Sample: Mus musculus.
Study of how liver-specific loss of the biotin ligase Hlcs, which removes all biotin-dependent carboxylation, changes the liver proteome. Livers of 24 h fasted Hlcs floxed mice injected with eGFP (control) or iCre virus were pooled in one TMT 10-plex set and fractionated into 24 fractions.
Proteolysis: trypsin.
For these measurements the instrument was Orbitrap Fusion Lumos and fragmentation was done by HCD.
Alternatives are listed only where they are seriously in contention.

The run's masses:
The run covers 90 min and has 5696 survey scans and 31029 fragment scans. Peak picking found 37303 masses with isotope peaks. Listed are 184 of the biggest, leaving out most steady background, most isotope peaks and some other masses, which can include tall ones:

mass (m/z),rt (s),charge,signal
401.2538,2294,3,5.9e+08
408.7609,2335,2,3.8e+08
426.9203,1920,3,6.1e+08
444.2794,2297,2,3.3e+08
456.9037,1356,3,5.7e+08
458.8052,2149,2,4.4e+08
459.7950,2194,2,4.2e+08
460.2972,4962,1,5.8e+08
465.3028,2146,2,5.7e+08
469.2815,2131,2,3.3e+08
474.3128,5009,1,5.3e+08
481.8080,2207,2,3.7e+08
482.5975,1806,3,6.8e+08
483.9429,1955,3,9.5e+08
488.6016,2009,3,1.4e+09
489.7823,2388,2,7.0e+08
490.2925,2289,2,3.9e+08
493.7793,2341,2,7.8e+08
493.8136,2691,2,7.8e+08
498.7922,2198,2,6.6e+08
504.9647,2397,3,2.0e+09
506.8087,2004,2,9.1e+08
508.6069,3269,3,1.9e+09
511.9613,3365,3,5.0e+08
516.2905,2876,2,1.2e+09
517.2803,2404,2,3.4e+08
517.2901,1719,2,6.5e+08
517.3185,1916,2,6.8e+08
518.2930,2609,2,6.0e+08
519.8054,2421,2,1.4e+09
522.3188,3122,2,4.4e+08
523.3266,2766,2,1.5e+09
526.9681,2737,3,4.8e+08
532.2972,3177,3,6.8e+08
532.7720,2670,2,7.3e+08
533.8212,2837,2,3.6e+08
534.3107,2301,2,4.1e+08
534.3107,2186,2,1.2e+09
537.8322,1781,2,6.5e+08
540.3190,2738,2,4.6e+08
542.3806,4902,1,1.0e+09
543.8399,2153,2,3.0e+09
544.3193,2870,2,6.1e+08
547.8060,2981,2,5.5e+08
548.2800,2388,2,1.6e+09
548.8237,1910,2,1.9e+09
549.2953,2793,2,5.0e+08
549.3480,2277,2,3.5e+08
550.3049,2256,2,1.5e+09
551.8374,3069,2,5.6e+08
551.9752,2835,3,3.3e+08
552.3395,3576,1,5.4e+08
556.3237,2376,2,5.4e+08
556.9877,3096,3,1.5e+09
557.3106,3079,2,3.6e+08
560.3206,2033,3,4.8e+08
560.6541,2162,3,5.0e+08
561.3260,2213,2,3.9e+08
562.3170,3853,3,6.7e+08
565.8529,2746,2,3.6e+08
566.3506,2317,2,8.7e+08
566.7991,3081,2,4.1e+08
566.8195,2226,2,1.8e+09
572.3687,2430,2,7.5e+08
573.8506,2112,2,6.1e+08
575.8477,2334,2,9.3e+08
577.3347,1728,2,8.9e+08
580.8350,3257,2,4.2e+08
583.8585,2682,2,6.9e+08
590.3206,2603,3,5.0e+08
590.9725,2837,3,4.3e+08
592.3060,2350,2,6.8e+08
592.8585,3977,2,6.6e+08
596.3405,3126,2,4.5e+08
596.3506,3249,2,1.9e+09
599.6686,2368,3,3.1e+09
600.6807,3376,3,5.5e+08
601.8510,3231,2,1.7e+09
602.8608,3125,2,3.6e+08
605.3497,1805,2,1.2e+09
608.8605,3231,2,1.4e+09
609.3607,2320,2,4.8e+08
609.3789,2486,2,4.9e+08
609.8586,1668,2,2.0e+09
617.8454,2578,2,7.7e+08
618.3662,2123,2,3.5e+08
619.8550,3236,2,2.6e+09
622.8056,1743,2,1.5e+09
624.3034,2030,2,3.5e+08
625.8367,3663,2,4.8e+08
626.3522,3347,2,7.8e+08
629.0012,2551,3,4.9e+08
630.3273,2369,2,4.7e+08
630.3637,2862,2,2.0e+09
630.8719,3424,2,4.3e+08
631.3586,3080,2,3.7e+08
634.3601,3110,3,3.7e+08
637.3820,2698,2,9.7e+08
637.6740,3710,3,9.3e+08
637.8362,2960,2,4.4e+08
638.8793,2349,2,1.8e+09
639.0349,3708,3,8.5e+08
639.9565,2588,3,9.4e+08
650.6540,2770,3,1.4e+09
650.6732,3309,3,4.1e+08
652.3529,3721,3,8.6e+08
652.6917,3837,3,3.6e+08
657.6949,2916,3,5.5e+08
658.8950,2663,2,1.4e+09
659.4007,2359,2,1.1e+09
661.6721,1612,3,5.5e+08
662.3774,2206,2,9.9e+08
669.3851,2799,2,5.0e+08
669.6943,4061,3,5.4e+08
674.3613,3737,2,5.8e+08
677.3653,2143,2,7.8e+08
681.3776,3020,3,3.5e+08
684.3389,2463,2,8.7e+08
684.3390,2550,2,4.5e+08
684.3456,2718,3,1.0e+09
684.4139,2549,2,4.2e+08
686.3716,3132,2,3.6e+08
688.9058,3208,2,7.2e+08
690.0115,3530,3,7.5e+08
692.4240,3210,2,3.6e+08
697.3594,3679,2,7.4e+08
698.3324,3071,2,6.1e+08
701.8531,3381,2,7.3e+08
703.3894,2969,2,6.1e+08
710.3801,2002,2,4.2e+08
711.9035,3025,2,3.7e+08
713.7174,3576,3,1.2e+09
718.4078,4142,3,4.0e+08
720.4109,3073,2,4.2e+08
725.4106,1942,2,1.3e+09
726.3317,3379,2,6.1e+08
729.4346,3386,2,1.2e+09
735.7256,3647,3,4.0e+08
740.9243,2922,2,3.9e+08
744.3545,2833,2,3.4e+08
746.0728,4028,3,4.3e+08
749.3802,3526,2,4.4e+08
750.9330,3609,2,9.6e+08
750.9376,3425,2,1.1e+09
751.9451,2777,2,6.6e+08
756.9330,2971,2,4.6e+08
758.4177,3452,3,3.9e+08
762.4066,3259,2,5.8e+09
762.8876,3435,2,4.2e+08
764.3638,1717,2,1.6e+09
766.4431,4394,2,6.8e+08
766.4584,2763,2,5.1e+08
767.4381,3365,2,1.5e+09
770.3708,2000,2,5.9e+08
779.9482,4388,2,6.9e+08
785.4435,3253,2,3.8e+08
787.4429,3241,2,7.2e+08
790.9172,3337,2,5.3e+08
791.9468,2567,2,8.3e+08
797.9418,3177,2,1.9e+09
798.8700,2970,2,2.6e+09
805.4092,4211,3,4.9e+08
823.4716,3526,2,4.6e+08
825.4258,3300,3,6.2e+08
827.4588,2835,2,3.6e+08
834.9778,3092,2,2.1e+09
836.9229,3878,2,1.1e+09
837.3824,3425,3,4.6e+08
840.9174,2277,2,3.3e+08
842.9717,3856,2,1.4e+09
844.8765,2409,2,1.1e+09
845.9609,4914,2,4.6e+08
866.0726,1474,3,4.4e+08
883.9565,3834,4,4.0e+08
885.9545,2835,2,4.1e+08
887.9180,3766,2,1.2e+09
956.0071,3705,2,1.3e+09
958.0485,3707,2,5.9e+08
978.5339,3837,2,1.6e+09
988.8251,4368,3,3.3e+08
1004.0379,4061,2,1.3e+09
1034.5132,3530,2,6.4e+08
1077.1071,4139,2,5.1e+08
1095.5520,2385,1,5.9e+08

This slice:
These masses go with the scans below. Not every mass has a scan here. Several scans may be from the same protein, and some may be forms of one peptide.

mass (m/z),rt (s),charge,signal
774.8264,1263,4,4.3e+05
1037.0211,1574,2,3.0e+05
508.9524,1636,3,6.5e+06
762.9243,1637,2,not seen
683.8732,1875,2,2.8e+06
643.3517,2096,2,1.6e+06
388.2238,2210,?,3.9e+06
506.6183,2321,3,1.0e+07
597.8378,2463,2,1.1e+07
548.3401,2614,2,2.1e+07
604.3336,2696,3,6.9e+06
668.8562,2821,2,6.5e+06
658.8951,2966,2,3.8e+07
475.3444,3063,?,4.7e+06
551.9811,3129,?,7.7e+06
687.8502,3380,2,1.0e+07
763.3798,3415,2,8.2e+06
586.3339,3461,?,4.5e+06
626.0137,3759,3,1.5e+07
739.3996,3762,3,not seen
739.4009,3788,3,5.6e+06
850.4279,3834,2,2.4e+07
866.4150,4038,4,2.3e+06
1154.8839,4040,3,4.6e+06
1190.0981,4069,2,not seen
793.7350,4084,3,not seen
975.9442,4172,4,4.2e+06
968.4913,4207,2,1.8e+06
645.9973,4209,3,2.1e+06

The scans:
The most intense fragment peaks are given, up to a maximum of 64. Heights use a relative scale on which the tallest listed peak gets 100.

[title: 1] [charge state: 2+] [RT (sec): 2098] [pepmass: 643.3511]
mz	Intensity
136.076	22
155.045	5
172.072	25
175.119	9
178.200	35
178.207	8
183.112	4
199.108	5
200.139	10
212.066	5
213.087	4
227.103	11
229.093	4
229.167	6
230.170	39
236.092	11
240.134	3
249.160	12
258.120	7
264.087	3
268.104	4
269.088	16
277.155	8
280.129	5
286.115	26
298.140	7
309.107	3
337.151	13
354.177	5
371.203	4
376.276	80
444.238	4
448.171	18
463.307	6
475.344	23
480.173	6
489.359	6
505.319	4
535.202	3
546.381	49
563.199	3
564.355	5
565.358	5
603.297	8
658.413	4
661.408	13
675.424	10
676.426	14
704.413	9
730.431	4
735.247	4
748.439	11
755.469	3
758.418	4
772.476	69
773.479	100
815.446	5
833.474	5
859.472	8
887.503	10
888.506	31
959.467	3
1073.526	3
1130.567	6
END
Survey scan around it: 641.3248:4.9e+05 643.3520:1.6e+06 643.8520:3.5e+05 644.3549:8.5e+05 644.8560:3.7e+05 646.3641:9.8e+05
What each peak is: y1 (376.276) | y2 (475.344) | y3 (546.381) | y4 (675.424) | y5 (772.476) | y6 (887.503) | b2 (172.072) | b3 (286.115) | b2-NH3 (155.045) | b3-H2O (268.104) | b3-NH3 (269.088) | a3 (258.120) | int. PEA-H2O (280.129) | int. PEA (298.140) | tag ion (230.170)
Best match: GNNIDPEAVK[+229.1629]
Certainty: near certain, 99%
Lower-ranked matches: n/a
Protein: Hepatocyte growth factor receptor (Met, P16056)

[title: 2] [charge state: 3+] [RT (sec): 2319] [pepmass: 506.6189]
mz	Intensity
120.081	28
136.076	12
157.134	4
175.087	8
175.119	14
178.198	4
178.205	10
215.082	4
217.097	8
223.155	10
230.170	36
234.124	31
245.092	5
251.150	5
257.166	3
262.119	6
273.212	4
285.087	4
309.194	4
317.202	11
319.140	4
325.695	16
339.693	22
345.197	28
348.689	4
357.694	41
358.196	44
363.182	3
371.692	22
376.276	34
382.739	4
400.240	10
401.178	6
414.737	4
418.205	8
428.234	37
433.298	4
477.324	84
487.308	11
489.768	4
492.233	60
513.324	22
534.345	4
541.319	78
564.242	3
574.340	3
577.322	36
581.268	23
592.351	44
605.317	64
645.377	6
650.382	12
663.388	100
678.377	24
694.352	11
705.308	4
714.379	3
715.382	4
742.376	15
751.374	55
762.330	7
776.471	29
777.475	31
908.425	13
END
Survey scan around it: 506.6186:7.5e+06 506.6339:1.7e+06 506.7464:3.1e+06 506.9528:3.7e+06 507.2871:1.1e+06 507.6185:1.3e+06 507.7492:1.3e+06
What each peak is: y1 (376.276) | y2 (477.324) | y3 (592.351) | y4 (663.388) | y5 (776.471) | b1 (345.197) | b2 (492.233) | b3 (605.317) | b4 (742.376) | b4 2+ (371.692) | b5 2+ (428.234) | y3-H2O (574.340) | y4-H2O (645.377) | b3-CH4SO (541.319) | b4-CH4SO (678.377) | a1 (317.202) | a3 (577.322) | a4 (714.379) | int. IH-CO (223.155) | int. IH (251.150) | tag ion (230.170)
Best match: [+229.1629]-DM[+15.9949]IHIADTK[+229.1629]
Certainty: near certain, 99%
Lower-ranked matches: n/a
Protein: Eukaryotic translation initiation factor 3 subunit L (Eif3l, Q8QZY1)

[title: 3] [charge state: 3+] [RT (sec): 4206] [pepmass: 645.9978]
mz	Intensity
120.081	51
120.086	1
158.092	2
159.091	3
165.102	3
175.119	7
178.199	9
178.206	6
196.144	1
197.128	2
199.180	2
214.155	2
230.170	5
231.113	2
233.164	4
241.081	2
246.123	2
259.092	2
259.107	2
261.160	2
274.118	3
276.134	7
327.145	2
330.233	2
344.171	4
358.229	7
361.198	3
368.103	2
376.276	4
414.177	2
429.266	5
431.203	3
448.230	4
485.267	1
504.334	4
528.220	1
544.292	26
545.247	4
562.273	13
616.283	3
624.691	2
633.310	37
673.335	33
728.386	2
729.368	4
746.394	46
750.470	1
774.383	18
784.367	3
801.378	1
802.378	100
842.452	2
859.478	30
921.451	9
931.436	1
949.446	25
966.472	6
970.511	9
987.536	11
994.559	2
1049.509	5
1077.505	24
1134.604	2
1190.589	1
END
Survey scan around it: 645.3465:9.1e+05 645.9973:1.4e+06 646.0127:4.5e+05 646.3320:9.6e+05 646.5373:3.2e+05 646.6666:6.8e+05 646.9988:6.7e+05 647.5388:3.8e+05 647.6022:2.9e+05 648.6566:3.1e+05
What each peak is: y1 (175.119) | y2 (361.198) | y3 (448.230) | y4 (562.273) | y5 (633.310) | y6 (746.394) | y7 (859.478) | y8 (987.536) | y9 (1134.604) | b1 (358.229) | b2 (429.266) | b3 (544.292) | b4 (673.335) | b5 (802.378) | b6 (949.446) | b7 (1077.505) | b8 (1190.589) | y1-NH3 (158.092) | y2-NH3 (344.171) | y3-NH3 (431.203) | y4-NH3 (545.247) | y5-NH3 (616.283) | y6-H2O (728.386) | y6-NH3 (729.368) | y7-NH3 (842.452) | y8-NH3 (970.511) | y8-H2O 2+ (485.267) | b5-H2O (784.367) | b6-H2O (931.436) | a1 (330.233) | a5 (774.383) | a6 (921.451) | a7 (1049.509) | int. EE-H2O (241.081) | int. SW-CO (246.123) | int. EE (259.092) | int. SW (274.118) | int. FQ (276.134) | imm. F (120.081) | imm. W (159.091) | tag ion (230.170)
Best match: [+229.1629]-QADEEFQILANSWR
Certainty: near certain, 99%
Lower-ranked matches: n/a
Protein: Dolichyl-diphosphooligosaccharide--protein glycosyltransferase subunit MAGT1 (Magt1, Q9CQY5)

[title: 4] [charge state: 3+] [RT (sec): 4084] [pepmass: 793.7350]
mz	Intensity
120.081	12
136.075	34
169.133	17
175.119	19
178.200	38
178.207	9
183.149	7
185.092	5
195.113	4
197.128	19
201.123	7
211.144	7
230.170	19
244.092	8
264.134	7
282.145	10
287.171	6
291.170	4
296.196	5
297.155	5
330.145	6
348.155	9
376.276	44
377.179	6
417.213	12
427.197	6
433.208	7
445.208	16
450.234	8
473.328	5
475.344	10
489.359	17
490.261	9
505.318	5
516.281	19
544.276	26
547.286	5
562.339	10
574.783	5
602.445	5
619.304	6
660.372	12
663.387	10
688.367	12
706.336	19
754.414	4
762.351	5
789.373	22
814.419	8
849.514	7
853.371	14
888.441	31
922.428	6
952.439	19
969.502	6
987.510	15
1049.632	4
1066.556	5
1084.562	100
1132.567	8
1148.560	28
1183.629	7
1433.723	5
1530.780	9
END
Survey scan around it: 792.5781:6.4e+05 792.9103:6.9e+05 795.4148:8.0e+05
What each peak is: y1 (175.119) | y3 (377.179) | y4 (490.261) | y5 (619.304) | y6 (706.336) | y7 (853.371) | y8 (952.439) | y10 (1148.560) | y10 2+ (574.783) | b7 (688.367) | b10 (969.502) | b11 (1132.567) | y8-CH4SO (888.441) | y9-CH4SO (987.510) | y10-CH4SO (1084.562) | y11-CH4SO (1183.629) | y13-CH4SO (1433.723) | y14-CH4SO (1530.780) | y14-NH3 2+ (789.373) | a7 (660.372) | int. PPS-H2O (264.134) | int. PPS (282.145) | int. VPV (296.196) | int. PSY-H2O (330.145) | int. PSY (348.155) | int. VVM[+15.9949]S (433.208) | int. PPSY (445.208) | int. PPSYV (544.276) | imm. Y (136.075)
Best match: YSGGLPLPPSYVPVVM[+15.9949]SELSDR
Certainty: near certain, 99%
Lower-ranked matches: n/a
Protein: UDP-glucuronosyltransferase (Ugt2b34, Q8K154)

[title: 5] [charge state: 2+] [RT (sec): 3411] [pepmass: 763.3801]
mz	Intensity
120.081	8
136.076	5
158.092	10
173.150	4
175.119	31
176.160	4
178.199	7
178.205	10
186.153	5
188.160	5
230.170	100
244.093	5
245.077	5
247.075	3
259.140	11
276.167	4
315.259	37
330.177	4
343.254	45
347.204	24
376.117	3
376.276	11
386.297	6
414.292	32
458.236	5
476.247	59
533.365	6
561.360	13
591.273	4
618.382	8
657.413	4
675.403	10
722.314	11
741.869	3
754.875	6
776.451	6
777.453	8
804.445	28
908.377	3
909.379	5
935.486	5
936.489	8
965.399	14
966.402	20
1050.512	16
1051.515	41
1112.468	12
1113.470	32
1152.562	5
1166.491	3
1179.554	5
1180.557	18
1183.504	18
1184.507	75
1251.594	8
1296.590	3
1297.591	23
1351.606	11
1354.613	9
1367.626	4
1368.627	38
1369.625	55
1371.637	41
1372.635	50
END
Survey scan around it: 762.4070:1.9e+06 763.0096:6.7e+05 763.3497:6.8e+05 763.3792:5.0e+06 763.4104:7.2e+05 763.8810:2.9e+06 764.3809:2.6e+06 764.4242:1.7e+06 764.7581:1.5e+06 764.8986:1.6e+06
What each peak is: y1 (175.119) | y2 (276.167) | y3 (347.204) | y4 (476.247) | y5 (591.273) | y6 (722.314) | y8 (908.377) | y9 (965.399) | y10 (1112.468) | y11 (1183.504) | b1 (343.254) | b2 (414.292) | b3 (561.360) | b4 (618.382) | b5 (675.403) | b6 (804.445) | b7 (935.486) | b8 (1050.512) | b9 (1179.554) | y1-NH3 (158.092) | y2-NH3 (259.140) | y3-NH3 (330.177) | y4-H2O (458.236) | a1 (315.259) | a2 (386.297) | a3 (533.365) | a6 (776.451) | int. GGE (244.093) | int. DE (245.077) | int. MD (247.075) | int. EMD (376.117) | imm. F (120.081) | tag ion (230.170)
Best match: [+229.1629]-IAFGGEMDEATR
Certainty: near certain, 99%
Lower-ranked matches: n/a
Protein: Aldehyde dehydrogenase family 3 member A2 (Aldh3a2, P47740)

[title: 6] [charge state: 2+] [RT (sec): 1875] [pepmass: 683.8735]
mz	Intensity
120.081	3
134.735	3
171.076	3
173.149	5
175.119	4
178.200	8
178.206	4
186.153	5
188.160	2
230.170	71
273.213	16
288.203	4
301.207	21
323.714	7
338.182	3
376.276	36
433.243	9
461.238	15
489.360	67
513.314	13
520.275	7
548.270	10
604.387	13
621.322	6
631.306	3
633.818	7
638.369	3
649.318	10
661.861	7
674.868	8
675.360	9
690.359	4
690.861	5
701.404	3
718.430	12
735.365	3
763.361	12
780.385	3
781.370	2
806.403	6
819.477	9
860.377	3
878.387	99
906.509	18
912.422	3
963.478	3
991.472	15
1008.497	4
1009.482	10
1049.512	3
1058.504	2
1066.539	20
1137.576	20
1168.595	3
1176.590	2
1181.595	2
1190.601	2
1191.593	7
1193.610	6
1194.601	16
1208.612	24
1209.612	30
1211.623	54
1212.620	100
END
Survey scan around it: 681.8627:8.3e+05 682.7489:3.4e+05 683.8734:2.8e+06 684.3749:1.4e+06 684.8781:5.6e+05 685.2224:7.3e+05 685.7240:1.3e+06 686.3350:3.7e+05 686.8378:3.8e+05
What each peak is: y1 (376.276) | y2 (489.360) | y3 (604.387) | y4 (718.430) | y5 (819.477) | y6 (906.509) | y7 (1066.539) | b1 (301.207) | b2 (461.238) | b3 (548.270) | b4 (649.318) | b5 (763.361) | b6 (878.387) | b7 (991.472) | y4-NH3 (701.404) | y7-NH3 (1049.512) | b4-H2O (631.306) | b6-H2O (860.377) | a1 (273.213) | a2 (433.243) | a3 (520.275) | a4 (621.322) | a5 (735.365) | a7 (963.478) | p-H2O 2+ (674.868) | p-NH3 2+ (675.360) | tag ion (230.170)
Best match: [+229.1629]-AC[+57.0215]STNDLK[+229.1629]
Certainty: near certain, 99%
Lower-ranked matches: n/a
Protein: Poly [ADP-ribose] polymerase 1 (Parp1, P11103)

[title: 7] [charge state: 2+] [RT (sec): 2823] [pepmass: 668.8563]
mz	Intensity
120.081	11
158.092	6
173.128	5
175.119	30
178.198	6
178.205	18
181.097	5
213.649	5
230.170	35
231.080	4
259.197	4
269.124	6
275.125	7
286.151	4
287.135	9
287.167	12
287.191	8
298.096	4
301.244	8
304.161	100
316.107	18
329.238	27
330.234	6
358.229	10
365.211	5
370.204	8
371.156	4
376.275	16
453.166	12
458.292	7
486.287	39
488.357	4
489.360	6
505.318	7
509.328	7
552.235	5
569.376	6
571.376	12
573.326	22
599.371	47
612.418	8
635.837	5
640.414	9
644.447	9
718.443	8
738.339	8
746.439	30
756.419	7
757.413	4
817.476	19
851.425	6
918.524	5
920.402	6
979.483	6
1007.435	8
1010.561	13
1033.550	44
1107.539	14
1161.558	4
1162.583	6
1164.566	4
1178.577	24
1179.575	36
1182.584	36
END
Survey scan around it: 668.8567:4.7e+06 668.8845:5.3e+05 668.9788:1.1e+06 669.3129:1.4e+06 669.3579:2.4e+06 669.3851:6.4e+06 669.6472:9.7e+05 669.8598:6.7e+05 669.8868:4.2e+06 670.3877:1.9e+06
What each peak is: y1 (175.119) | y2 (304.161) | y6 (738.339) | y7 (851.425) | y8 (979.483) | b1 (287.191) | b2 (358.229) | b3 (486.287) | b4 (599.371) | b5 (746.439) | b6 (817.476) | b7 (918.524) | b8 (1033.550) | b9 (1162.583) | y1-NH3 (158.092) | y2-H2O (286.151) | y2-NH3 (287.135) | a1 (259.197) | a2 (330.234) | a3 (458.292) | a4 (571.376) | a5 (718.443) | imm. F (120.081) | tag ion (230.170)
Best match: [+229.1629]-GAQLFATDER
Certainty: near certain, 99%
Lower-ranked matches: n/a
Protein: tRNA N6-adenosine threonylcarbamoyltransferase (Osgep, Q8BWU5)

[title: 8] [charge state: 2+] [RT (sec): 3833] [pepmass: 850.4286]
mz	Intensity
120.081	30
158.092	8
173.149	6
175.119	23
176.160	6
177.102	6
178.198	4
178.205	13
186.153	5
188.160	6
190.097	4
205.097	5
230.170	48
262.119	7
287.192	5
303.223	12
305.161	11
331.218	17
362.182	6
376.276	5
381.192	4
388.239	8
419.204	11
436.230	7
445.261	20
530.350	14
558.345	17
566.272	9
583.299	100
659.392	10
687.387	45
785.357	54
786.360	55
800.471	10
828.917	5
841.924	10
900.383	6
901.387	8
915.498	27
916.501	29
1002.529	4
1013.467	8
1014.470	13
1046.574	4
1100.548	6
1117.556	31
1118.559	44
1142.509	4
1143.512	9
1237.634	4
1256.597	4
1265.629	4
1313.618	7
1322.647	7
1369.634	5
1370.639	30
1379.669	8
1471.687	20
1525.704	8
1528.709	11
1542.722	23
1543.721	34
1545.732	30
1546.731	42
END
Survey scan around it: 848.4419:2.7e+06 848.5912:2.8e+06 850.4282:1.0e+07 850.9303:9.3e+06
What each peak is: y1 (175.119) | y4 (436.230) | y5 (583.299) | y7 (785.357) | y8 (900.383) | y9 (1013.467) | y10 (1142.509) | y13 (1369.634) | b1 (331.218) | b2 (388.239) | b3 (445.261) | b4 (558.345) | b5 (687.387) | b6 (800.471) | b7 (915.498) | b8 (1002.529) | b9 (1117.556) | y1-NH3 (158.092) | y2-NH3 (305.161) | y3-NH3 (362.182) | y4-NH3 (419.204) | y5-NH3 (566.272) | a1 (303.223) | a4 (530.350) | a5 (659.392) | int. FG-CO (177.102) | int. FG (205.097) | int. FGG (262.119) | imm. F (120.081) | tag ion (230.170) | y7 isotope (786.360) | b7 isotope (916.501)
Best match: [+229.1629]-TGGLEIDSDFGGFR
Certainty: near certain, 99%
Lower-ranked matches: n/a
Protein: Apoptosis-inducing factor 1, mitochondrial (Aifm1, Q9Z0X1)

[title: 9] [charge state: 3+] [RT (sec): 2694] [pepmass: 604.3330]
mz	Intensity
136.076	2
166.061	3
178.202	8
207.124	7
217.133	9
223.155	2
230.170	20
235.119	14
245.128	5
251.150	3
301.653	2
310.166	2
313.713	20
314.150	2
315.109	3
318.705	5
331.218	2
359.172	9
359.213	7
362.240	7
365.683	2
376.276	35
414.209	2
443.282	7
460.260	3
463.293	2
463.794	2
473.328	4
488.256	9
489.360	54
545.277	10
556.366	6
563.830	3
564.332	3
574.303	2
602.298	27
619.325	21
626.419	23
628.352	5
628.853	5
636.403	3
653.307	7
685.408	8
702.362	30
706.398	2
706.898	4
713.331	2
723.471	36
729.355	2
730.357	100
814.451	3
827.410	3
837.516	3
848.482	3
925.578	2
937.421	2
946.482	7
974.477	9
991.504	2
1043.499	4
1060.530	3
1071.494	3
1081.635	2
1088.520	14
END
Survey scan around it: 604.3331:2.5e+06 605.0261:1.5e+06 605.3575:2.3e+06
What each peak is: y1 (376.276) | y2 (489.360) | y3 (626.419) | y3 2+ (313.713) | y4 (723.471) | y4 2+ (362.240) | y5 (837.516) | y7 (1081.635) | b1 (359.213) | b2 (488.256) | b3 (545.277) | b4 (602.298) | b5 (730.357) | b6 (827.410) | b7 (974.477) | b8 (1088.520) | b5-NH3 (713.331) | b8-NH3 (1071.494) | b10-NH3 2+ (653.307) | a1 (331.218) | a2 (460.260) | a4 (574.303) | a5 (702.362) | a7 (946.482) | a8 (1060.530) | int. PH-CO (207.124) | int. PF-CO (217.133) | int. HL-CO (223.155) | int. PH (235.119) | int. PF (245.128) | int. HL (251.150) | int. PFN (359.172) | tag ion (230.170)
Best match: [+229.1629]-EEGGQPFNPHLK[+229.1629]
Certainty: near certain, 99%
Lower-ranked matches: n/a
Protein: Cytochrome P450 2J5 (Cyp2j5, O54749)

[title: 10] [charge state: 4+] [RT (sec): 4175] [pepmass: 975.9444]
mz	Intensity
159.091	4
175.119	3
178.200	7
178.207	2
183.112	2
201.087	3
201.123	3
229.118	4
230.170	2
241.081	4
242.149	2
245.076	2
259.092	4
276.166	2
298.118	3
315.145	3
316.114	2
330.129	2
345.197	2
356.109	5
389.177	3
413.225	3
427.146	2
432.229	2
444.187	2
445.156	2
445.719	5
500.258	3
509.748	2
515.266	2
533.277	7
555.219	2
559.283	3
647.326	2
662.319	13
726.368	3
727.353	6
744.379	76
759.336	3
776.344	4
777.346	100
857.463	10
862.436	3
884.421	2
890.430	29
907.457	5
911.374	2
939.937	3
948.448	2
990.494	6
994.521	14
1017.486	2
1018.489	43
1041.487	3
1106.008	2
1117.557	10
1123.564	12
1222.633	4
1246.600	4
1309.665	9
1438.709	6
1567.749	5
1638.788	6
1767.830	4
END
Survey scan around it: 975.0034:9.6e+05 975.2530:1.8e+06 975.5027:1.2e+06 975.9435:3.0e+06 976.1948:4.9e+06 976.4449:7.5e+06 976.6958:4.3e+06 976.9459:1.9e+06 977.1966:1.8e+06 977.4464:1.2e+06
What each peak is: y1 (175.119) | y2 (276.166) | y3 (413.225) | y4 (500.258) | y5 (647.326) | y6 (744.379) | y7 (857.463) | y8 (994.521) | y9 (1123.564) | y10 (1222.633) | y11 (1309.665) | y12 (1438.709) | y13 (1567.749) | y14 (1638.788) | y15 (1767.830) | y15 2+ (884.421) | y16 2+ (948.448) | y17 2+ (1041.487) | y18 2+ (1106.008) | b1 (345.197) | b2 (432.229) | b3 (533.277) | b4 (662.319) | b5 (777.346) | b6 (890.430) | b7 (1018.489) | b8 (1117.557) | b9 (1246.600) | y6-H2O (726.368) | y6-NH3 (727.353) | y16-NH3 2+ (939.937) | b3-H2O (515.266) | b5-H2O (759.336) | a6 (862.436) | a7 (990.494) | int. AE (201.087) | int. DL-CO (201.123) | int. DL (229.118) | int. EE-H2O (241.081) | int. LQ (242.149) | int. ED (245.076) | int. EE (259.092) | int. WQ (315.145) | int. EDA (316.114) | int. AEE (330.129) | int. EWQ (444.187) | int. EEDA (445.156) | imm. W (159.091) | tag ion (230.170)
Best match: [+229.1629]-DSTEDLQVEEDAEEWQEAEESVEHIPFSHTR
Certainty: near certain, 99%
Lower-ranked matches: n/a
Protein: Iodotyrosine deiodinase 1 (Iyd, Q9DCX8)

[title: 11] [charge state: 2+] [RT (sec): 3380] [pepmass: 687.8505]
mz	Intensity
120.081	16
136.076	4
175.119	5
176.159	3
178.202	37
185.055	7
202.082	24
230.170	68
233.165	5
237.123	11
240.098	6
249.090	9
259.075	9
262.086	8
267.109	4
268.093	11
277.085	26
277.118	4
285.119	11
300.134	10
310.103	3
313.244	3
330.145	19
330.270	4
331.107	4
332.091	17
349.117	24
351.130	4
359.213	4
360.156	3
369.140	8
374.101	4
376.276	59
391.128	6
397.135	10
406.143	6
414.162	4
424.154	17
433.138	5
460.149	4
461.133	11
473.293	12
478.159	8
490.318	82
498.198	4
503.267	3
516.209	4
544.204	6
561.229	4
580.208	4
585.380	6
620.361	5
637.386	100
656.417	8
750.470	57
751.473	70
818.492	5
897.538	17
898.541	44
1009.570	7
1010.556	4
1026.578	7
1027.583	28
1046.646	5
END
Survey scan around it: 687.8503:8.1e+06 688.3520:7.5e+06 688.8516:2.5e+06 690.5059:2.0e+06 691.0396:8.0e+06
What each peak is: y1 (376.276) | y2 (490.318) | y3 (637.386) | y4 (750.470) | y5 (897.538) | y6 (1026.578) | b2 (202.082) | b3 (349.117) | b4 (478.159) | y2-NH3 (473.293) | y3-NH3 (620.361) | b2-NH3 (185.055) | b3-CH4SO (285.119) | b3-H2O (331.107) | b3-NH3 (332.091) | b4-CH4SO (414.162) | b4-H2O (460.149) | b4-NH3 (461.133) | b5-CH4SO (561.229) | int. M[+15.9949]E-CO (249.090) | int. M[+15.9949]E-H2O (259.075) | int. NM[+15.9949] (262.086) | int. M[+15.9949]E (277.085) | int. EF (277.118) | int. NM[+15.9949]E (391.128) | int. M[+15.9949]EF-H2O (406.143) | int. M[+15.9949]EF (424.154) | imm. F (120.081) | tag ion (230.170)
Best match: SNM[+15.9949]EFLFNK[+229.1629]
Certainty: near certain, 99%
Lower-ranked matches: n/a
Protein: Dolichyl-diphosphooligosaccharide--protein glycosyltransferase subunit MAGT1 (Magt1, Q9CQY5)

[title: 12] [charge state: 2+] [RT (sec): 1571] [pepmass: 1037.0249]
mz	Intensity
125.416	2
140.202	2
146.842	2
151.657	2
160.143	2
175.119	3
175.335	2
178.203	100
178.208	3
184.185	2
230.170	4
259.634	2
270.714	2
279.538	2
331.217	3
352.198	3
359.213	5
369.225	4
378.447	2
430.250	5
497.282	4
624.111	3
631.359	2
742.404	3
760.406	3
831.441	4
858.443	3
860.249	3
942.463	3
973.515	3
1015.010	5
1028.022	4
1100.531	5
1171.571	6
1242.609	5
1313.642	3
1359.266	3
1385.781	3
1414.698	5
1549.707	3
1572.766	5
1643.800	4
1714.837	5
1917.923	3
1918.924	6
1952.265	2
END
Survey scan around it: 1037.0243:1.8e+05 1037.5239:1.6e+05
What each peak is: y1 (175.119) | y3 (369.225) | y4 (497.282) | y9 (942.463) | y11 (1100.531) | y12 (1171.571) | y13 (1242.609) | y14 (1313.642) | y15 (1414.698) | y17 (1572.766) | y18 (1643.800) | y19 (1714.837) | b1 (359.213) | b2 (430.250) | b6 (760.406) | b7 (831.441) | b9 (973.515) | y3-NH3 (352.198) | a1 (331.217) | p-H2O 2+ (1028.022) | tag ion (230.170)
Best match: [+229.1629]-EAAGTTAAAGTGGTTEQPPR
Certainty: near certain, 99%
Lower-ranked matches: n/a
Protein: U4/U6.U5 tri-snRNP-associated protein 1 (Sart1, Q9Z315)

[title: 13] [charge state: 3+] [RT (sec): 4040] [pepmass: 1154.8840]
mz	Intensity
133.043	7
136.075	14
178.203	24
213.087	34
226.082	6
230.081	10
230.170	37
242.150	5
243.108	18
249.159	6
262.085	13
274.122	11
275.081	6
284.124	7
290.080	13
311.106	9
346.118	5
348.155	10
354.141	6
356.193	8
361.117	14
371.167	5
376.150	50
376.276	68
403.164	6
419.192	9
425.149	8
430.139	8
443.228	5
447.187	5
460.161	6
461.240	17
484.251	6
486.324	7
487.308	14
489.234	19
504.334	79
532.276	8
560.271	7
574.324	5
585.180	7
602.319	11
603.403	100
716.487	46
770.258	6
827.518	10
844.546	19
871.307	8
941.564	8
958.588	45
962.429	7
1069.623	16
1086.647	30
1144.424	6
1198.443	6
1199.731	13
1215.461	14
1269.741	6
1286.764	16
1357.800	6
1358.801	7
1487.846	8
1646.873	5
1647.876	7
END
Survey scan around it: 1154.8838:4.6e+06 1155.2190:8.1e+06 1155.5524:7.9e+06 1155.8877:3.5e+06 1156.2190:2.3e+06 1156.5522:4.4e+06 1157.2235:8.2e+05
What each peak is: y1 (376.276) | y2 (504.334) | y3 (603.403) | y4 (716.487) | y5 (844.546) | y6 (958.588) | y7 (1086.647) | y8 (1199.731) | y9 (1286.764) | y10 (1357.800) | y12 (1646.873) | b2 (311.106) | b3 (425.149) | b4 (585.180) | b6 (770.258) | b7 (871.307) | b9 (1144.424) | b10 (1215.461) | y2-H2O (486.324) | y2-NH3 (487.308) | y5-NH3 (827.518) | y6-NH3 (941.564) | y7-NH3 (1069.623) | y9-NH3 (1269.741) | b10-NH3 (1198.443) | int. PD (213.087) | int. LQ (242.150) | int. QN (243.108) | int. M[+15.9949]N (262.085) | int. C[+57.0215]I (274.122) | int. NC[+57.0215] (275.081) | int. APD (284.124) | int. C[+57.0215]E (290.080) | int. C[+57.0215]GQ (346.118) | int. LQN (356.193) | int. C[+57.0215]EA (361.117) | int. QNQ (371.167) | int. PDY (376.150) | int. LC[+57.0215]E (403.164) | int. SLQN (443.228) | int. APDY (447.187) | int. NC[+57.0215]GQ (460.161) | int. LQNQ (484.251) | int. PDYI (489.234) | int. PDYIL (602.319) | imm. C(cam) (133.043) | imm. Y (136.075) | tag ion (230.170) | y10 isotope (1358.801) | y12 isotope (1647.876)
Best match: YM[+15.9949]NC[+57.0215]GQTC[+57.0215]IAPDYILC[+57.0215]EASLQNQIVQK[+229.1629]
Certainty: near certain, 99%
Lower-ranked matches: n/a
Protein: Aldehyde dehydrogenase family 3 member A2 (Aldh3a2, P47740)

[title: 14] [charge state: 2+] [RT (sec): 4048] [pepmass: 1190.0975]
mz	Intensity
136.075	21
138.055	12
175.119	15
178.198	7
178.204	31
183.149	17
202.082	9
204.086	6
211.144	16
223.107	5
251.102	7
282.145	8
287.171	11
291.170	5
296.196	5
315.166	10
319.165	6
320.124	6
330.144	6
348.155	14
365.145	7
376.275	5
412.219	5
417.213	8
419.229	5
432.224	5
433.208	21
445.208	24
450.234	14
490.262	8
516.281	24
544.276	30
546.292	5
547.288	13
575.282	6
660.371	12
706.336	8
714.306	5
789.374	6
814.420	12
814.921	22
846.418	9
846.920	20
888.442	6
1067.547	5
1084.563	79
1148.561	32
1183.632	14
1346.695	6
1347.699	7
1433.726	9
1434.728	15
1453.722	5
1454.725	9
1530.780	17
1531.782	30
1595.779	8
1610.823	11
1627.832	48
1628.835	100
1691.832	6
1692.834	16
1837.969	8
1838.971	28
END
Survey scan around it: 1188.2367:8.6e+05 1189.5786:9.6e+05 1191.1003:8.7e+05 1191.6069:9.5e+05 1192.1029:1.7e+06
Same neutral mass as scan 4, in a different charge state. Shared peaks include that scan's y1, y4, y6 and y10.
What each peak is: y1 (175.119) | y4 (490.262) | y6 (706.336) | y10 (1148.561) | y15 (1691.832) | y15 2+ (846.418) | b2 (251.102) | b4 (365.145) | b6 (575.282) | y8-CH4SO (888.442) | y10-CH4SO (1084.563) | y11-CH4SO (1183.632) | y12-CH4SO (1346.695) | y13-CH4SO (1433.726) | y14-CH4SO (1530.780) | y14-NH3 2+ (789.374) | y15-CH4SO (1627.832) | y15-CH4SO 2+ (814.420) | y17-CH4SO (1837.969) | a2 (223.107) | a6 (547.288) | imm. Y (136.075) | y15-CH4SO 2+ isotope (814.921) | y12-CH4SO isotope (1347.699) | y13-CH4SO isotope (1434.728) | y14-CH4SO isotope (1531.782)
Best match: YSGGLPLPPSYVPVVM[+15.9949]SELSDR
Certainty: very likely, 85%
Lower-ranked matches: anything else - long shot, 15%
Protein: UDP-glucuronosyltransferase (Ugt2b34, Q8K154)

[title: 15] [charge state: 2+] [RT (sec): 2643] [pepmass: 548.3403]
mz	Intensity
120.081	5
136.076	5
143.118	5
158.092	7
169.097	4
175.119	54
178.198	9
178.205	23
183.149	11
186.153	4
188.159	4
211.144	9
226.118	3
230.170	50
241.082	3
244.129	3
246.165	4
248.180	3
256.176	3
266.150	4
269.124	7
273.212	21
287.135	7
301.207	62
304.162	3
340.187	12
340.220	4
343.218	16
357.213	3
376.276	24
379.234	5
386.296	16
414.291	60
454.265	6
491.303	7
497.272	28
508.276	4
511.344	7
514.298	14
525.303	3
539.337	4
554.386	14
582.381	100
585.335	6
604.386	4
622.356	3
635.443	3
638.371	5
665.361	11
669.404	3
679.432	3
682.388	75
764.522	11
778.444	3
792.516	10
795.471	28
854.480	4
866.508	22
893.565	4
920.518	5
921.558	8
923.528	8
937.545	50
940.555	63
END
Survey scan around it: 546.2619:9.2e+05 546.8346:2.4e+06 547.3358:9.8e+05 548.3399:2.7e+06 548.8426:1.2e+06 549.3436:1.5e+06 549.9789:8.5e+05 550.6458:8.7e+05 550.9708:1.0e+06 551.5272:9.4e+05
What each peak is: y1 (175.119) | y2 (304.162) | y4 (514.298) | y5 (585.335) | y6 (682.388) | y7 (795.471) | b1 (301.207) | b2 (414.291) | b3 (511.344) | b4 (582.381) | b5 (679.432) | b6 (792.516) | b7 (921.558) | y1-NH3 (158.092) | y2-NH3 (287.135) | y4-NH3 (497.272) | y6-NH3 (665.361) | y7-NH3 (778.444) | a1 (273.212) | a2 (386.296) | a4 (554.386) | a6 (764.522) | a7 (893.565) | p-H2O 2+ (539.337) | int. PA (169.097) | int. LP-CO (183.149) | int. LP (211.144) | int. PAP (266.150) | int. PIE (340.187) | int. LPAP (379.234) | int. PAPIE (508.276) | tag ion (230.170)
Best match: [+229.1629]-ALPAPIER
Certainty: near certain, 99%
Lower-ranked matches: n/a
Protein: Ig gamma-3 chain C region (P03987)

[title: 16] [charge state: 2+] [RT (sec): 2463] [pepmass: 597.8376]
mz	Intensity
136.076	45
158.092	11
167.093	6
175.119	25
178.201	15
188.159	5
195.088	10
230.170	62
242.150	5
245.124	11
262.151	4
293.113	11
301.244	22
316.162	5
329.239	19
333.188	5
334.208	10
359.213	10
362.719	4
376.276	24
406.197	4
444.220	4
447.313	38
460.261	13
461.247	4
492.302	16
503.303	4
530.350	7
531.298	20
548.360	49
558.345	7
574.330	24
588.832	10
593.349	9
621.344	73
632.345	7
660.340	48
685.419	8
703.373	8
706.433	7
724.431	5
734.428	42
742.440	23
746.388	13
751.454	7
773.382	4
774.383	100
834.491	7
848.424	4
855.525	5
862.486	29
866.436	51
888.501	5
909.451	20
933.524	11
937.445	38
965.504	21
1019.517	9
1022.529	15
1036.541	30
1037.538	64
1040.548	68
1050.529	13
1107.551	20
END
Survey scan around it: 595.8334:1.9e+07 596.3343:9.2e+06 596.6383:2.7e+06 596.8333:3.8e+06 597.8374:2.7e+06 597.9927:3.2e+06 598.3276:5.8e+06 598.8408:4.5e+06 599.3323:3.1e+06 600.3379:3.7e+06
What each peak is: y1 (175.119) | y2 (262.151) | y3 (333.188) | y4 (461.247) | y5 (574.330) | y6 (703.373) | y7 (866.436) | b1 (329.239) | b2 (492.302) | b3 (621.344) | b4 (734.428) | b5 (862.486) | b6 (933.524) | y1-NH3 (158.092) | y2-NH3 (245.124) | y3-NH3 (316.162) | y4-NH3 (444.220) | y7-H2O (848.424) | a1 (301.244) | a3 (593.349) | a4 (706.433) | a5 (834.491) | p-H2O 2+ (588.832) | int. YEL (406.197) | imm. Y (136.076) | tag ion (230.170)
Best match: [+229.1629]-VYELQASR
Certainty: near certain, 99%
Lower-ranked matches: n/a
Protein: Eukaryotic translation initiation factor 3 subunit L (Eif3l, Q8QZY1)
Likely co-fragmented peptide: [+229.1629]-ETAENYLGHTAK[+229.1629] (3+), giving y1 (376.276) | y2 (447.313) | b2 (460.261) | b3 (531.298) | y3 (548.360) | b4 (660.340) | y4 (685.419) | y5 (742.440) | b5 (774.383) | y6 (855.525) | b6 (937.445) | b7 (1050.529) | b8 (1107.551)

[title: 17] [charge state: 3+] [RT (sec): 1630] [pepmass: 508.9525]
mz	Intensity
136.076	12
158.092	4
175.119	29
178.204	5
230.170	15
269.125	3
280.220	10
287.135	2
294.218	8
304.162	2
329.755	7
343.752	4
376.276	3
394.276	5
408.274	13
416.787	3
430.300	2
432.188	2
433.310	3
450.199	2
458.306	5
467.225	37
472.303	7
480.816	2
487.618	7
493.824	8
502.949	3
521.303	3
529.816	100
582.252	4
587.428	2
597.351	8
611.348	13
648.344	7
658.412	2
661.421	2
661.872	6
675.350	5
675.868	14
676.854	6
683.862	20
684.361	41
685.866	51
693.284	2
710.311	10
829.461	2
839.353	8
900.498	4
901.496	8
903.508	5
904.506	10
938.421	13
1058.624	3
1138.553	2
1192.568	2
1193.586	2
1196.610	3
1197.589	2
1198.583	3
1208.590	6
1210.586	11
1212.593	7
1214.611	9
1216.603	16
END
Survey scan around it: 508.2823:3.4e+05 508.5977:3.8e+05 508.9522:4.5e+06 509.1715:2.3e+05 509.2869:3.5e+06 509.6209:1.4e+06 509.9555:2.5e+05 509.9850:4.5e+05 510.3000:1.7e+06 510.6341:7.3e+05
What each peak is: y1 (175.119) | y2 (304.162) | y3 (467.225) | y4 (582.252) | y5 (710.311) | y6 (839.353) | y7 (938.421) | b1 (587.428) | b1 2+ (294.218) | b2 2+ (343.752) | b3 2+ (408.274) | b4 2+ (472.303) | b5 (1058.624) | b5 2+ (529.816) | b6 2+ (611.348) | b7 2+ (675.868) | y1-NH3 (158.092) | y2-NH3 (287.135) | y3-NH3 (450.199) | y5-NH3 (693.284) | b5-NH3 2+ (521.303) | p-H2O 3+ (502.949) | imm. Y (136.076) | tag ion (230.170)
Best match: [+229.1629]-K[+229.1629]VEQDYER
Certainty: near certain, 99%
Lower-ranked matches: n/a
Protein: Guanylate-binding protein 7 (Gbp7, Q91Z40)

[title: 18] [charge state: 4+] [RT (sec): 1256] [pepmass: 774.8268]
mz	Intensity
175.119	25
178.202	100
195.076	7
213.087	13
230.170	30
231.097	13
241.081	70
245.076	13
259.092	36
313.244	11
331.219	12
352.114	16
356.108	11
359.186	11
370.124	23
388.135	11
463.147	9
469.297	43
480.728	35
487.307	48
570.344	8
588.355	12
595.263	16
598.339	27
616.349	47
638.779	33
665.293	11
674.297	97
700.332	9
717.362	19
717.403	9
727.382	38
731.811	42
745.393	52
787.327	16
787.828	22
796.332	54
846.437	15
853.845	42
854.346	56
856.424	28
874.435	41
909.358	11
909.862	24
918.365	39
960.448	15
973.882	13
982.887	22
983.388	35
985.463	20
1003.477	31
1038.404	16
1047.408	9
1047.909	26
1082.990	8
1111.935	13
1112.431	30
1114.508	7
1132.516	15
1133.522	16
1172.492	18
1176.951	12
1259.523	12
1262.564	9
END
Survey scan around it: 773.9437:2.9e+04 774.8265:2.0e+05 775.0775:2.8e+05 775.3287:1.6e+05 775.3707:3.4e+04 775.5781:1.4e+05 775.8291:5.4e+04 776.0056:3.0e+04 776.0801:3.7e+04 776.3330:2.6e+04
What each peak is: no assignments
Best match: none found

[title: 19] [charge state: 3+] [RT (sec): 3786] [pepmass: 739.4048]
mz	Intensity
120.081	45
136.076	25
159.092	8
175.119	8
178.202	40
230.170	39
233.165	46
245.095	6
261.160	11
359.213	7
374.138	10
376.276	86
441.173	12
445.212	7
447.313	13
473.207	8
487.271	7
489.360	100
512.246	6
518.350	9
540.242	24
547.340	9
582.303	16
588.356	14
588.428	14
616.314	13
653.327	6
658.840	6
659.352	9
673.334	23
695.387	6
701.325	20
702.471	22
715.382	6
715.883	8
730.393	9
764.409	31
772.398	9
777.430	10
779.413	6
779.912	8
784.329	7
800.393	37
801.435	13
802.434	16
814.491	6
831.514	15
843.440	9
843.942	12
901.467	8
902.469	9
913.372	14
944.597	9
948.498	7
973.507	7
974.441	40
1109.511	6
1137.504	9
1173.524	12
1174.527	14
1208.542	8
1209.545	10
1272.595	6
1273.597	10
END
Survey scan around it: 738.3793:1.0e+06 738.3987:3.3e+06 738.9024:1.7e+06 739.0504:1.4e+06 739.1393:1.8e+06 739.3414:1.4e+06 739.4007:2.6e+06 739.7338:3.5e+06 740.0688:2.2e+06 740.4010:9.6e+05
What each peak is: y1 (376.276) | y2 (489.360) | y3 (588.428) | y4 (702.471) | y5 (831.514) | y6 (944.597) | b2 (261.160) | b6 (701.325) | b7 (800.393) | b10 (1173.524) | b11 (1272.595) | y5-NH3 (814.491) | a2 (233.165) | a6 (673.334) | a7 (772.398) | int. PM[+15.9949] (245.095) | int. PM[+15.9949]E (374.138) | int. SSEH (441.173) | int. VPM[+15.9949]E (473.207) | imm. F (120.081) | tag ion (230.170) | b10 isotope (1174.527) | b11 isotope (1273.597)
Best match: FISSEHVPM[+15.9949]EVIENVIK[+229.1629]
Certainty: very likely, 85%
Lower-ranked matches: anything else - long shot, 15%
Protein: Iodotyrosine deiodinase 1 (Iyd, Q9DCX8)

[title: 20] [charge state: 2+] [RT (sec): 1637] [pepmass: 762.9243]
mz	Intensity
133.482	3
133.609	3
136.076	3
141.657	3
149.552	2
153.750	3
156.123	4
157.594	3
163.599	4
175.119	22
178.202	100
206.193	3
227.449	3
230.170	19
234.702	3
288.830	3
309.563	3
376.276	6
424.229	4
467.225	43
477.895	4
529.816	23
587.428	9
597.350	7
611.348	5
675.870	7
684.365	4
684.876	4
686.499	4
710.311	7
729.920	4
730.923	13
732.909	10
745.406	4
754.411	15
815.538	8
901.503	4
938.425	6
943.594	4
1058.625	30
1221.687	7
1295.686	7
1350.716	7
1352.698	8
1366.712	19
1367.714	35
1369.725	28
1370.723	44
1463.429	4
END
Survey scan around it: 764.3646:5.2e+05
The same neutral mass as scan 17, at another charge and at about the same time. Shared peaks include scan 17's b5, b5 2+, b6 2+, b7 2+, y1, y3, y5 and y7.
What each peak is: y1 (175.119) | y3 (467.225) | y5 (710.311) | y7 (938.425) | b1 (587.428) | b2 (686.499) | b3 (815.538) | b4 (943.594) | b5 (1058.625) | b5 2+ (529.816) | b6 (1221.687) | b6 2+ (611.348) | b7 2+ (675.870) | p-NH3 2+ (754.411) | imm. Y (136.076) | tag ion (230.170)
Best match: [+229.1629]-K[+229.1629]VEQDYER
Certainty: near certain, 99%
Lower-ranked matches: n/a
Protein: Guanylate-binding protein 7 (Gbp7, Q91Z40)

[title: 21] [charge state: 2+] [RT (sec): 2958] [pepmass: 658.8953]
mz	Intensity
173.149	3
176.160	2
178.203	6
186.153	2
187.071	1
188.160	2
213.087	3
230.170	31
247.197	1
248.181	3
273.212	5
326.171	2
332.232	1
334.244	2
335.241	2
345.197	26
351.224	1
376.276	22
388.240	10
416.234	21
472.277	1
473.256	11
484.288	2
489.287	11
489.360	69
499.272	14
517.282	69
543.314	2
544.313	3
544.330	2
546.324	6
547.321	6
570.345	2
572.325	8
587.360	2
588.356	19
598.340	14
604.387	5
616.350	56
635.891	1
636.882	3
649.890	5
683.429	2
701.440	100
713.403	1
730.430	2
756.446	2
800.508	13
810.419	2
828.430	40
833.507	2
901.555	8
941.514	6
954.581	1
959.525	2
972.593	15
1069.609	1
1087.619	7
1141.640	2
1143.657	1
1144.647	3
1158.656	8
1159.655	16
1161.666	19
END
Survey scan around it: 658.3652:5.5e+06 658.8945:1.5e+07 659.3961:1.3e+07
What each peak is: y1 (376.276) | y2 (489.360) | y3 (604.387) | y4 (701.440) | y4 2+ (351.224) | y5 (800.508) | y6 (901.555) | y7 (972.593) | b1 (345.197) | b2 (416.234) | b3 (517.282) | b4 (616.350) | b5 (713.403) | b6 (828.430) | b7 (941.514) | y3-NH3 (587.360) | y4-H2O (683.429) | y7-H2O (954.581) | b3-H2O (499.272) | b4-H2O (598.340) | b6-H2O (810.419) | a2 (388.240) | a3 (489.287) | a4 (588.356) | p-H2O 2+ (649.890) | int. PD (213.087) | int. PDL (326.171) | tag ion (230.170)
Best match: [+229.1629]-DATVPDLK[+229.1629]
Certainty: near certain, 99%
Lower-ranked matches: n/a
Protein: Iodotyrosine deiodinase 1 (Iyd, Q9DCX8)

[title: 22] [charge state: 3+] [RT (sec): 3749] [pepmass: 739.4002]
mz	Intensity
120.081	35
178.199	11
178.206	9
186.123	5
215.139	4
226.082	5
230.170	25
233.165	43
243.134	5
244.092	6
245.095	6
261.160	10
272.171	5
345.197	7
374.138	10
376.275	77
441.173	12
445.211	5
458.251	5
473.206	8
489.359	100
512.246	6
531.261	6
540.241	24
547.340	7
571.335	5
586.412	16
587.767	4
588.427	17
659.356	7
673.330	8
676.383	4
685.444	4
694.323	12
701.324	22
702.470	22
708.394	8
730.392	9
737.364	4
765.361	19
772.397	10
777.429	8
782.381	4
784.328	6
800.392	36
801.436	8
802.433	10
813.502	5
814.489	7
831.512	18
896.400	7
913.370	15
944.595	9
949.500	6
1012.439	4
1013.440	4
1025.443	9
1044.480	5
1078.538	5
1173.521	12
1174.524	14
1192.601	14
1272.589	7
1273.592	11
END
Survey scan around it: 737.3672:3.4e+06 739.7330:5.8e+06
The same precursor as scan 19. Shared peaks include scan 19's b10, b11, y1, y2, y3, y4, y5 and y6.
What each peak is: y1 (376.275) | y2 (489.359) | y3 (588.427) | y4 (702.470) | y5 (831.512) | y6 (944.595) | b2 (261.160) | b6 (701.324) | b7 (800.392) | b9 (1044.480) | b10 (1173.521) | b11 (1272.589) | y4-NH3 (685.444) | y5-H2O (813.502) | y5-NH3 (814.489) | b7-H2O (782.381) | a2 (233.165) | a6 (673.330) | a7 (772.397) | int. IE-CO (215.139) | int. EN-H2O (226.082) | int. IE (243.134) | int. EN (244.092) | int. PM[+15.9949] (245.095) | int. PM[+15.9949]E (374.138) | int. SSEH (441.173) | int. VPM[+15.9949]E (473.206) | imm. F (120.081) | tag ion (230.170) | b10 isotope (1174.524) | b11 isotope (1273.592)
Best match: FISSEHVPM[+15.9949]EVIENVIK[+229.1629]
Certainty: very likely, 95%
Lower-ranked matches: n/a
Protein: Iodotyrosine deiodinase 1 (Iyd, Q9DCX8)

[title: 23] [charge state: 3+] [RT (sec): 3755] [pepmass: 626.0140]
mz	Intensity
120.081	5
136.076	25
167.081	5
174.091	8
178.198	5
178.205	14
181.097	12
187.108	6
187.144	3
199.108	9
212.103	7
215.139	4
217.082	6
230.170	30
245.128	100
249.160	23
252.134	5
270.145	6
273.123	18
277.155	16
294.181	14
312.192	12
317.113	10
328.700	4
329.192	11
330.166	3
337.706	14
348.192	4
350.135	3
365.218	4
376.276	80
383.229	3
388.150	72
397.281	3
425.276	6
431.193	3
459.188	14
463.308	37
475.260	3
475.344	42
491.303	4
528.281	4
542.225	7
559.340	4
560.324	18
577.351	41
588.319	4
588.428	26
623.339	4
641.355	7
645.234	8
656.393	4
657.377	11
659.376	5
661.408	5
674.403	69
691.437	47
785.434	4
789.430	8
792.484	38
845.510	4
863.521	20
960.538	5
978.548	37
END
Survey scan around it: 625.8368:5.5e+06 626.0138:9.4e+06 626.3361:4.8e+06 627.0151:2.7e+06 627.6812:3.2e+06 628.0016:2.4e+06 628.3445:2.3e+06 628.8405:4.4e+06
What each peak is: y1 (376.276) | y2 (463.308) | y3 (577.351) | y4 (674.403) | y4 2+ (337.706) | y5 (789.430) | b2 (277.155) | b3 (348.192) | b6 (659.376) | y3-H2O (559.340) | y3-NH3 (560.324) | y4-H2O (656.393) | y4-NH3 (657.377) | y4-H2O 2+ (328.700) | y4-NH3 2+ (329.192) | b5-H2O (528.281) | a2 (249.160) | int. APT-H2O (252.134) | int. APT (270.145) | int. PTI-H2O (294.181) | int. PTI (312.192) | int. LTD (330.166) | int. LAPT (383.229) | int. PTIL (425.276) | int. PTILTD (641.355) | imm. Y (136.076) | tag ion (230.170)
Best match: YLAPTILTDVDPNSK[+229.1629]
Certainty: near certain, 99%
Lower-ranked matches: n/a
Protein: Aldehyde dehydrogenase family 3 member A2 (Aldh3a2, P47740)

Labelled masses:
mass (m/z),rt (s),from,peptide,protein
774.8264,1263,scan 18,unknown,-
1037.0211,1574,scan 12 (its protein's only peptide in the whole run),[+229.1629]-EAAGTTAAAGTGGTTEQPPR,Sart1 (rests on one peptide)
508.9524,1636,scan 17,[+229.1629]-K[+229.1629]VEQDYER,Gbp7
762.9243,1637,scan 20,[+229.1629]-K[+229.1629]VEQDYER,Gbp7
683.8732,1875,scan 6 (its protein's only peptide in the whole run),[+229.1629]-AC[+57.0215]STNDLK[+229.1629],Parp1 (rests on one peptide)
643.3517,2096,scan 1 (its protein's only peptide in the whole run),GNNIDPEAVK[+229.1629],Met (rests on one peptide)
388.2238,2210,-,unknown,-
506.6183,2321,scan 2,[+229.1629]-DM[+15.9949]IHIADTK[+229.1629],Eif3l
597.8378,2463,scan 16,[+229.1629]-VYELQASR,Eif3l
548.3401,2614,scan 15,[+229.1629]-ALPAPIER,Ig gamma-3 chain C region (P03987)
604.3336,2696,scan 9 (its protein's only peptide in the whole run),[+229.1629]-EEGGQPFNPHLK[+229.1629],Cyp2j5 (rests on one peptide)
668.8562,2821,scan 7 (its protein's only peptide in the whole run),[+229.1629]-GAQLFATDER,Osgep (rests on one peptide)
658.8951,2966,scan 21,[+229.1629]-DATVPDLK[+229.1629],Iyd
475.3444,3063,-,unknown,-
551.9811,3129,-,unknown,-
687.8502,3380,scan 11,SNM[+15.9949]EFLFNK[+229.1629],Magt1
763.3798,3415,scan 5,[+229.1629]-IAFGGEMDEATR,Aldh3a2
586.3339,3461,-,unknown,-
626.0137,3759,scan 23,YLAPTILTDVDPNSK[+229.1629],Aldh3a2
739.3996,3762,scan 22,FISSEHVPM[+15.9949]EVIENVIK[+229.1629],Iyd
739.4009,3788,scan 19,FISSEHVPM[+15.9949]EVIENVIK[+229.1629],Iyd
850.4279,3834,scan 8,[+229.1629]-TGGLEIDSDFGGFR,Aifm1
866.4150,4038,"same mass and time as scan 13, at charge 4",YM[+15.9949]NC[+57.0215]GQTC[+57.0215]IAPDYILC[+57.0215]EASLQNQIVQK[+229.1629],Aldh3a2
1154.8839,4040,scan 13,YM[+15.9949]NC[+57.0215]GQTC[+57.0215]IAPDYILC[+57.0215]EASLQNQIVQK[+229.1629],Aldh3a2
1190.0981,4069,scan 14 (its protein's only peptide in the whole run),YSGGLPLPPSYVPVVM[+15.9949]SELSDR,Ugt2b34 (rests on one peptide)
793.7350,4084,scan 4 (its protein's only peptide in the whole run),YSGGLPLPPSYVPVVM[+15.9949]SELSDR,Ugt2b34 (rests on one peptide)
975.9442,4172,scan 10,[+229.1629]-DSTEDLQVEEDAEEWQEAEESVEHIPFSHTR,Iyd
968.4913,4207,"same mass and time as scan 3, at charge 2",[+229.1629]-QADEEFQILANSWR,Magt1
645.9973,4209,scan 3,[+229.1629]-QADEEFQILANSWR,Magt1

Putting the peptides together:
- Scans 2 and 16: 2 peptides of Eukaryotic translation initiation factor 3 subunit L (Eif3l, Q8QZY1). These scans cover residues 71-78 and 526-534 of its 564 residues.
- Scans 3 and 11: 2 peptides of Dolichyl-diphosphooligosaccharide--protein glycosyltransferase subunit MAGT1 (Magt1, Q9CQY5). These scans cover residues 92-105 and 208-216 of its 335 residues.
- Scans 5, 13 and 23: 3 peptides of Aldehyde dehydrogenase family 3 member A2 (Aldh3a2, P47740). These scans cover residues 234-260 and 300-326 of its 484 residues.
- Scans 10, 19, 21 and 22: 3 peptides of Iodotyrosine deiodinase 1 (Iyd, Q9DCX8). These scans cover residues 46-76, 101-117 and 267-274 of its 285 residues.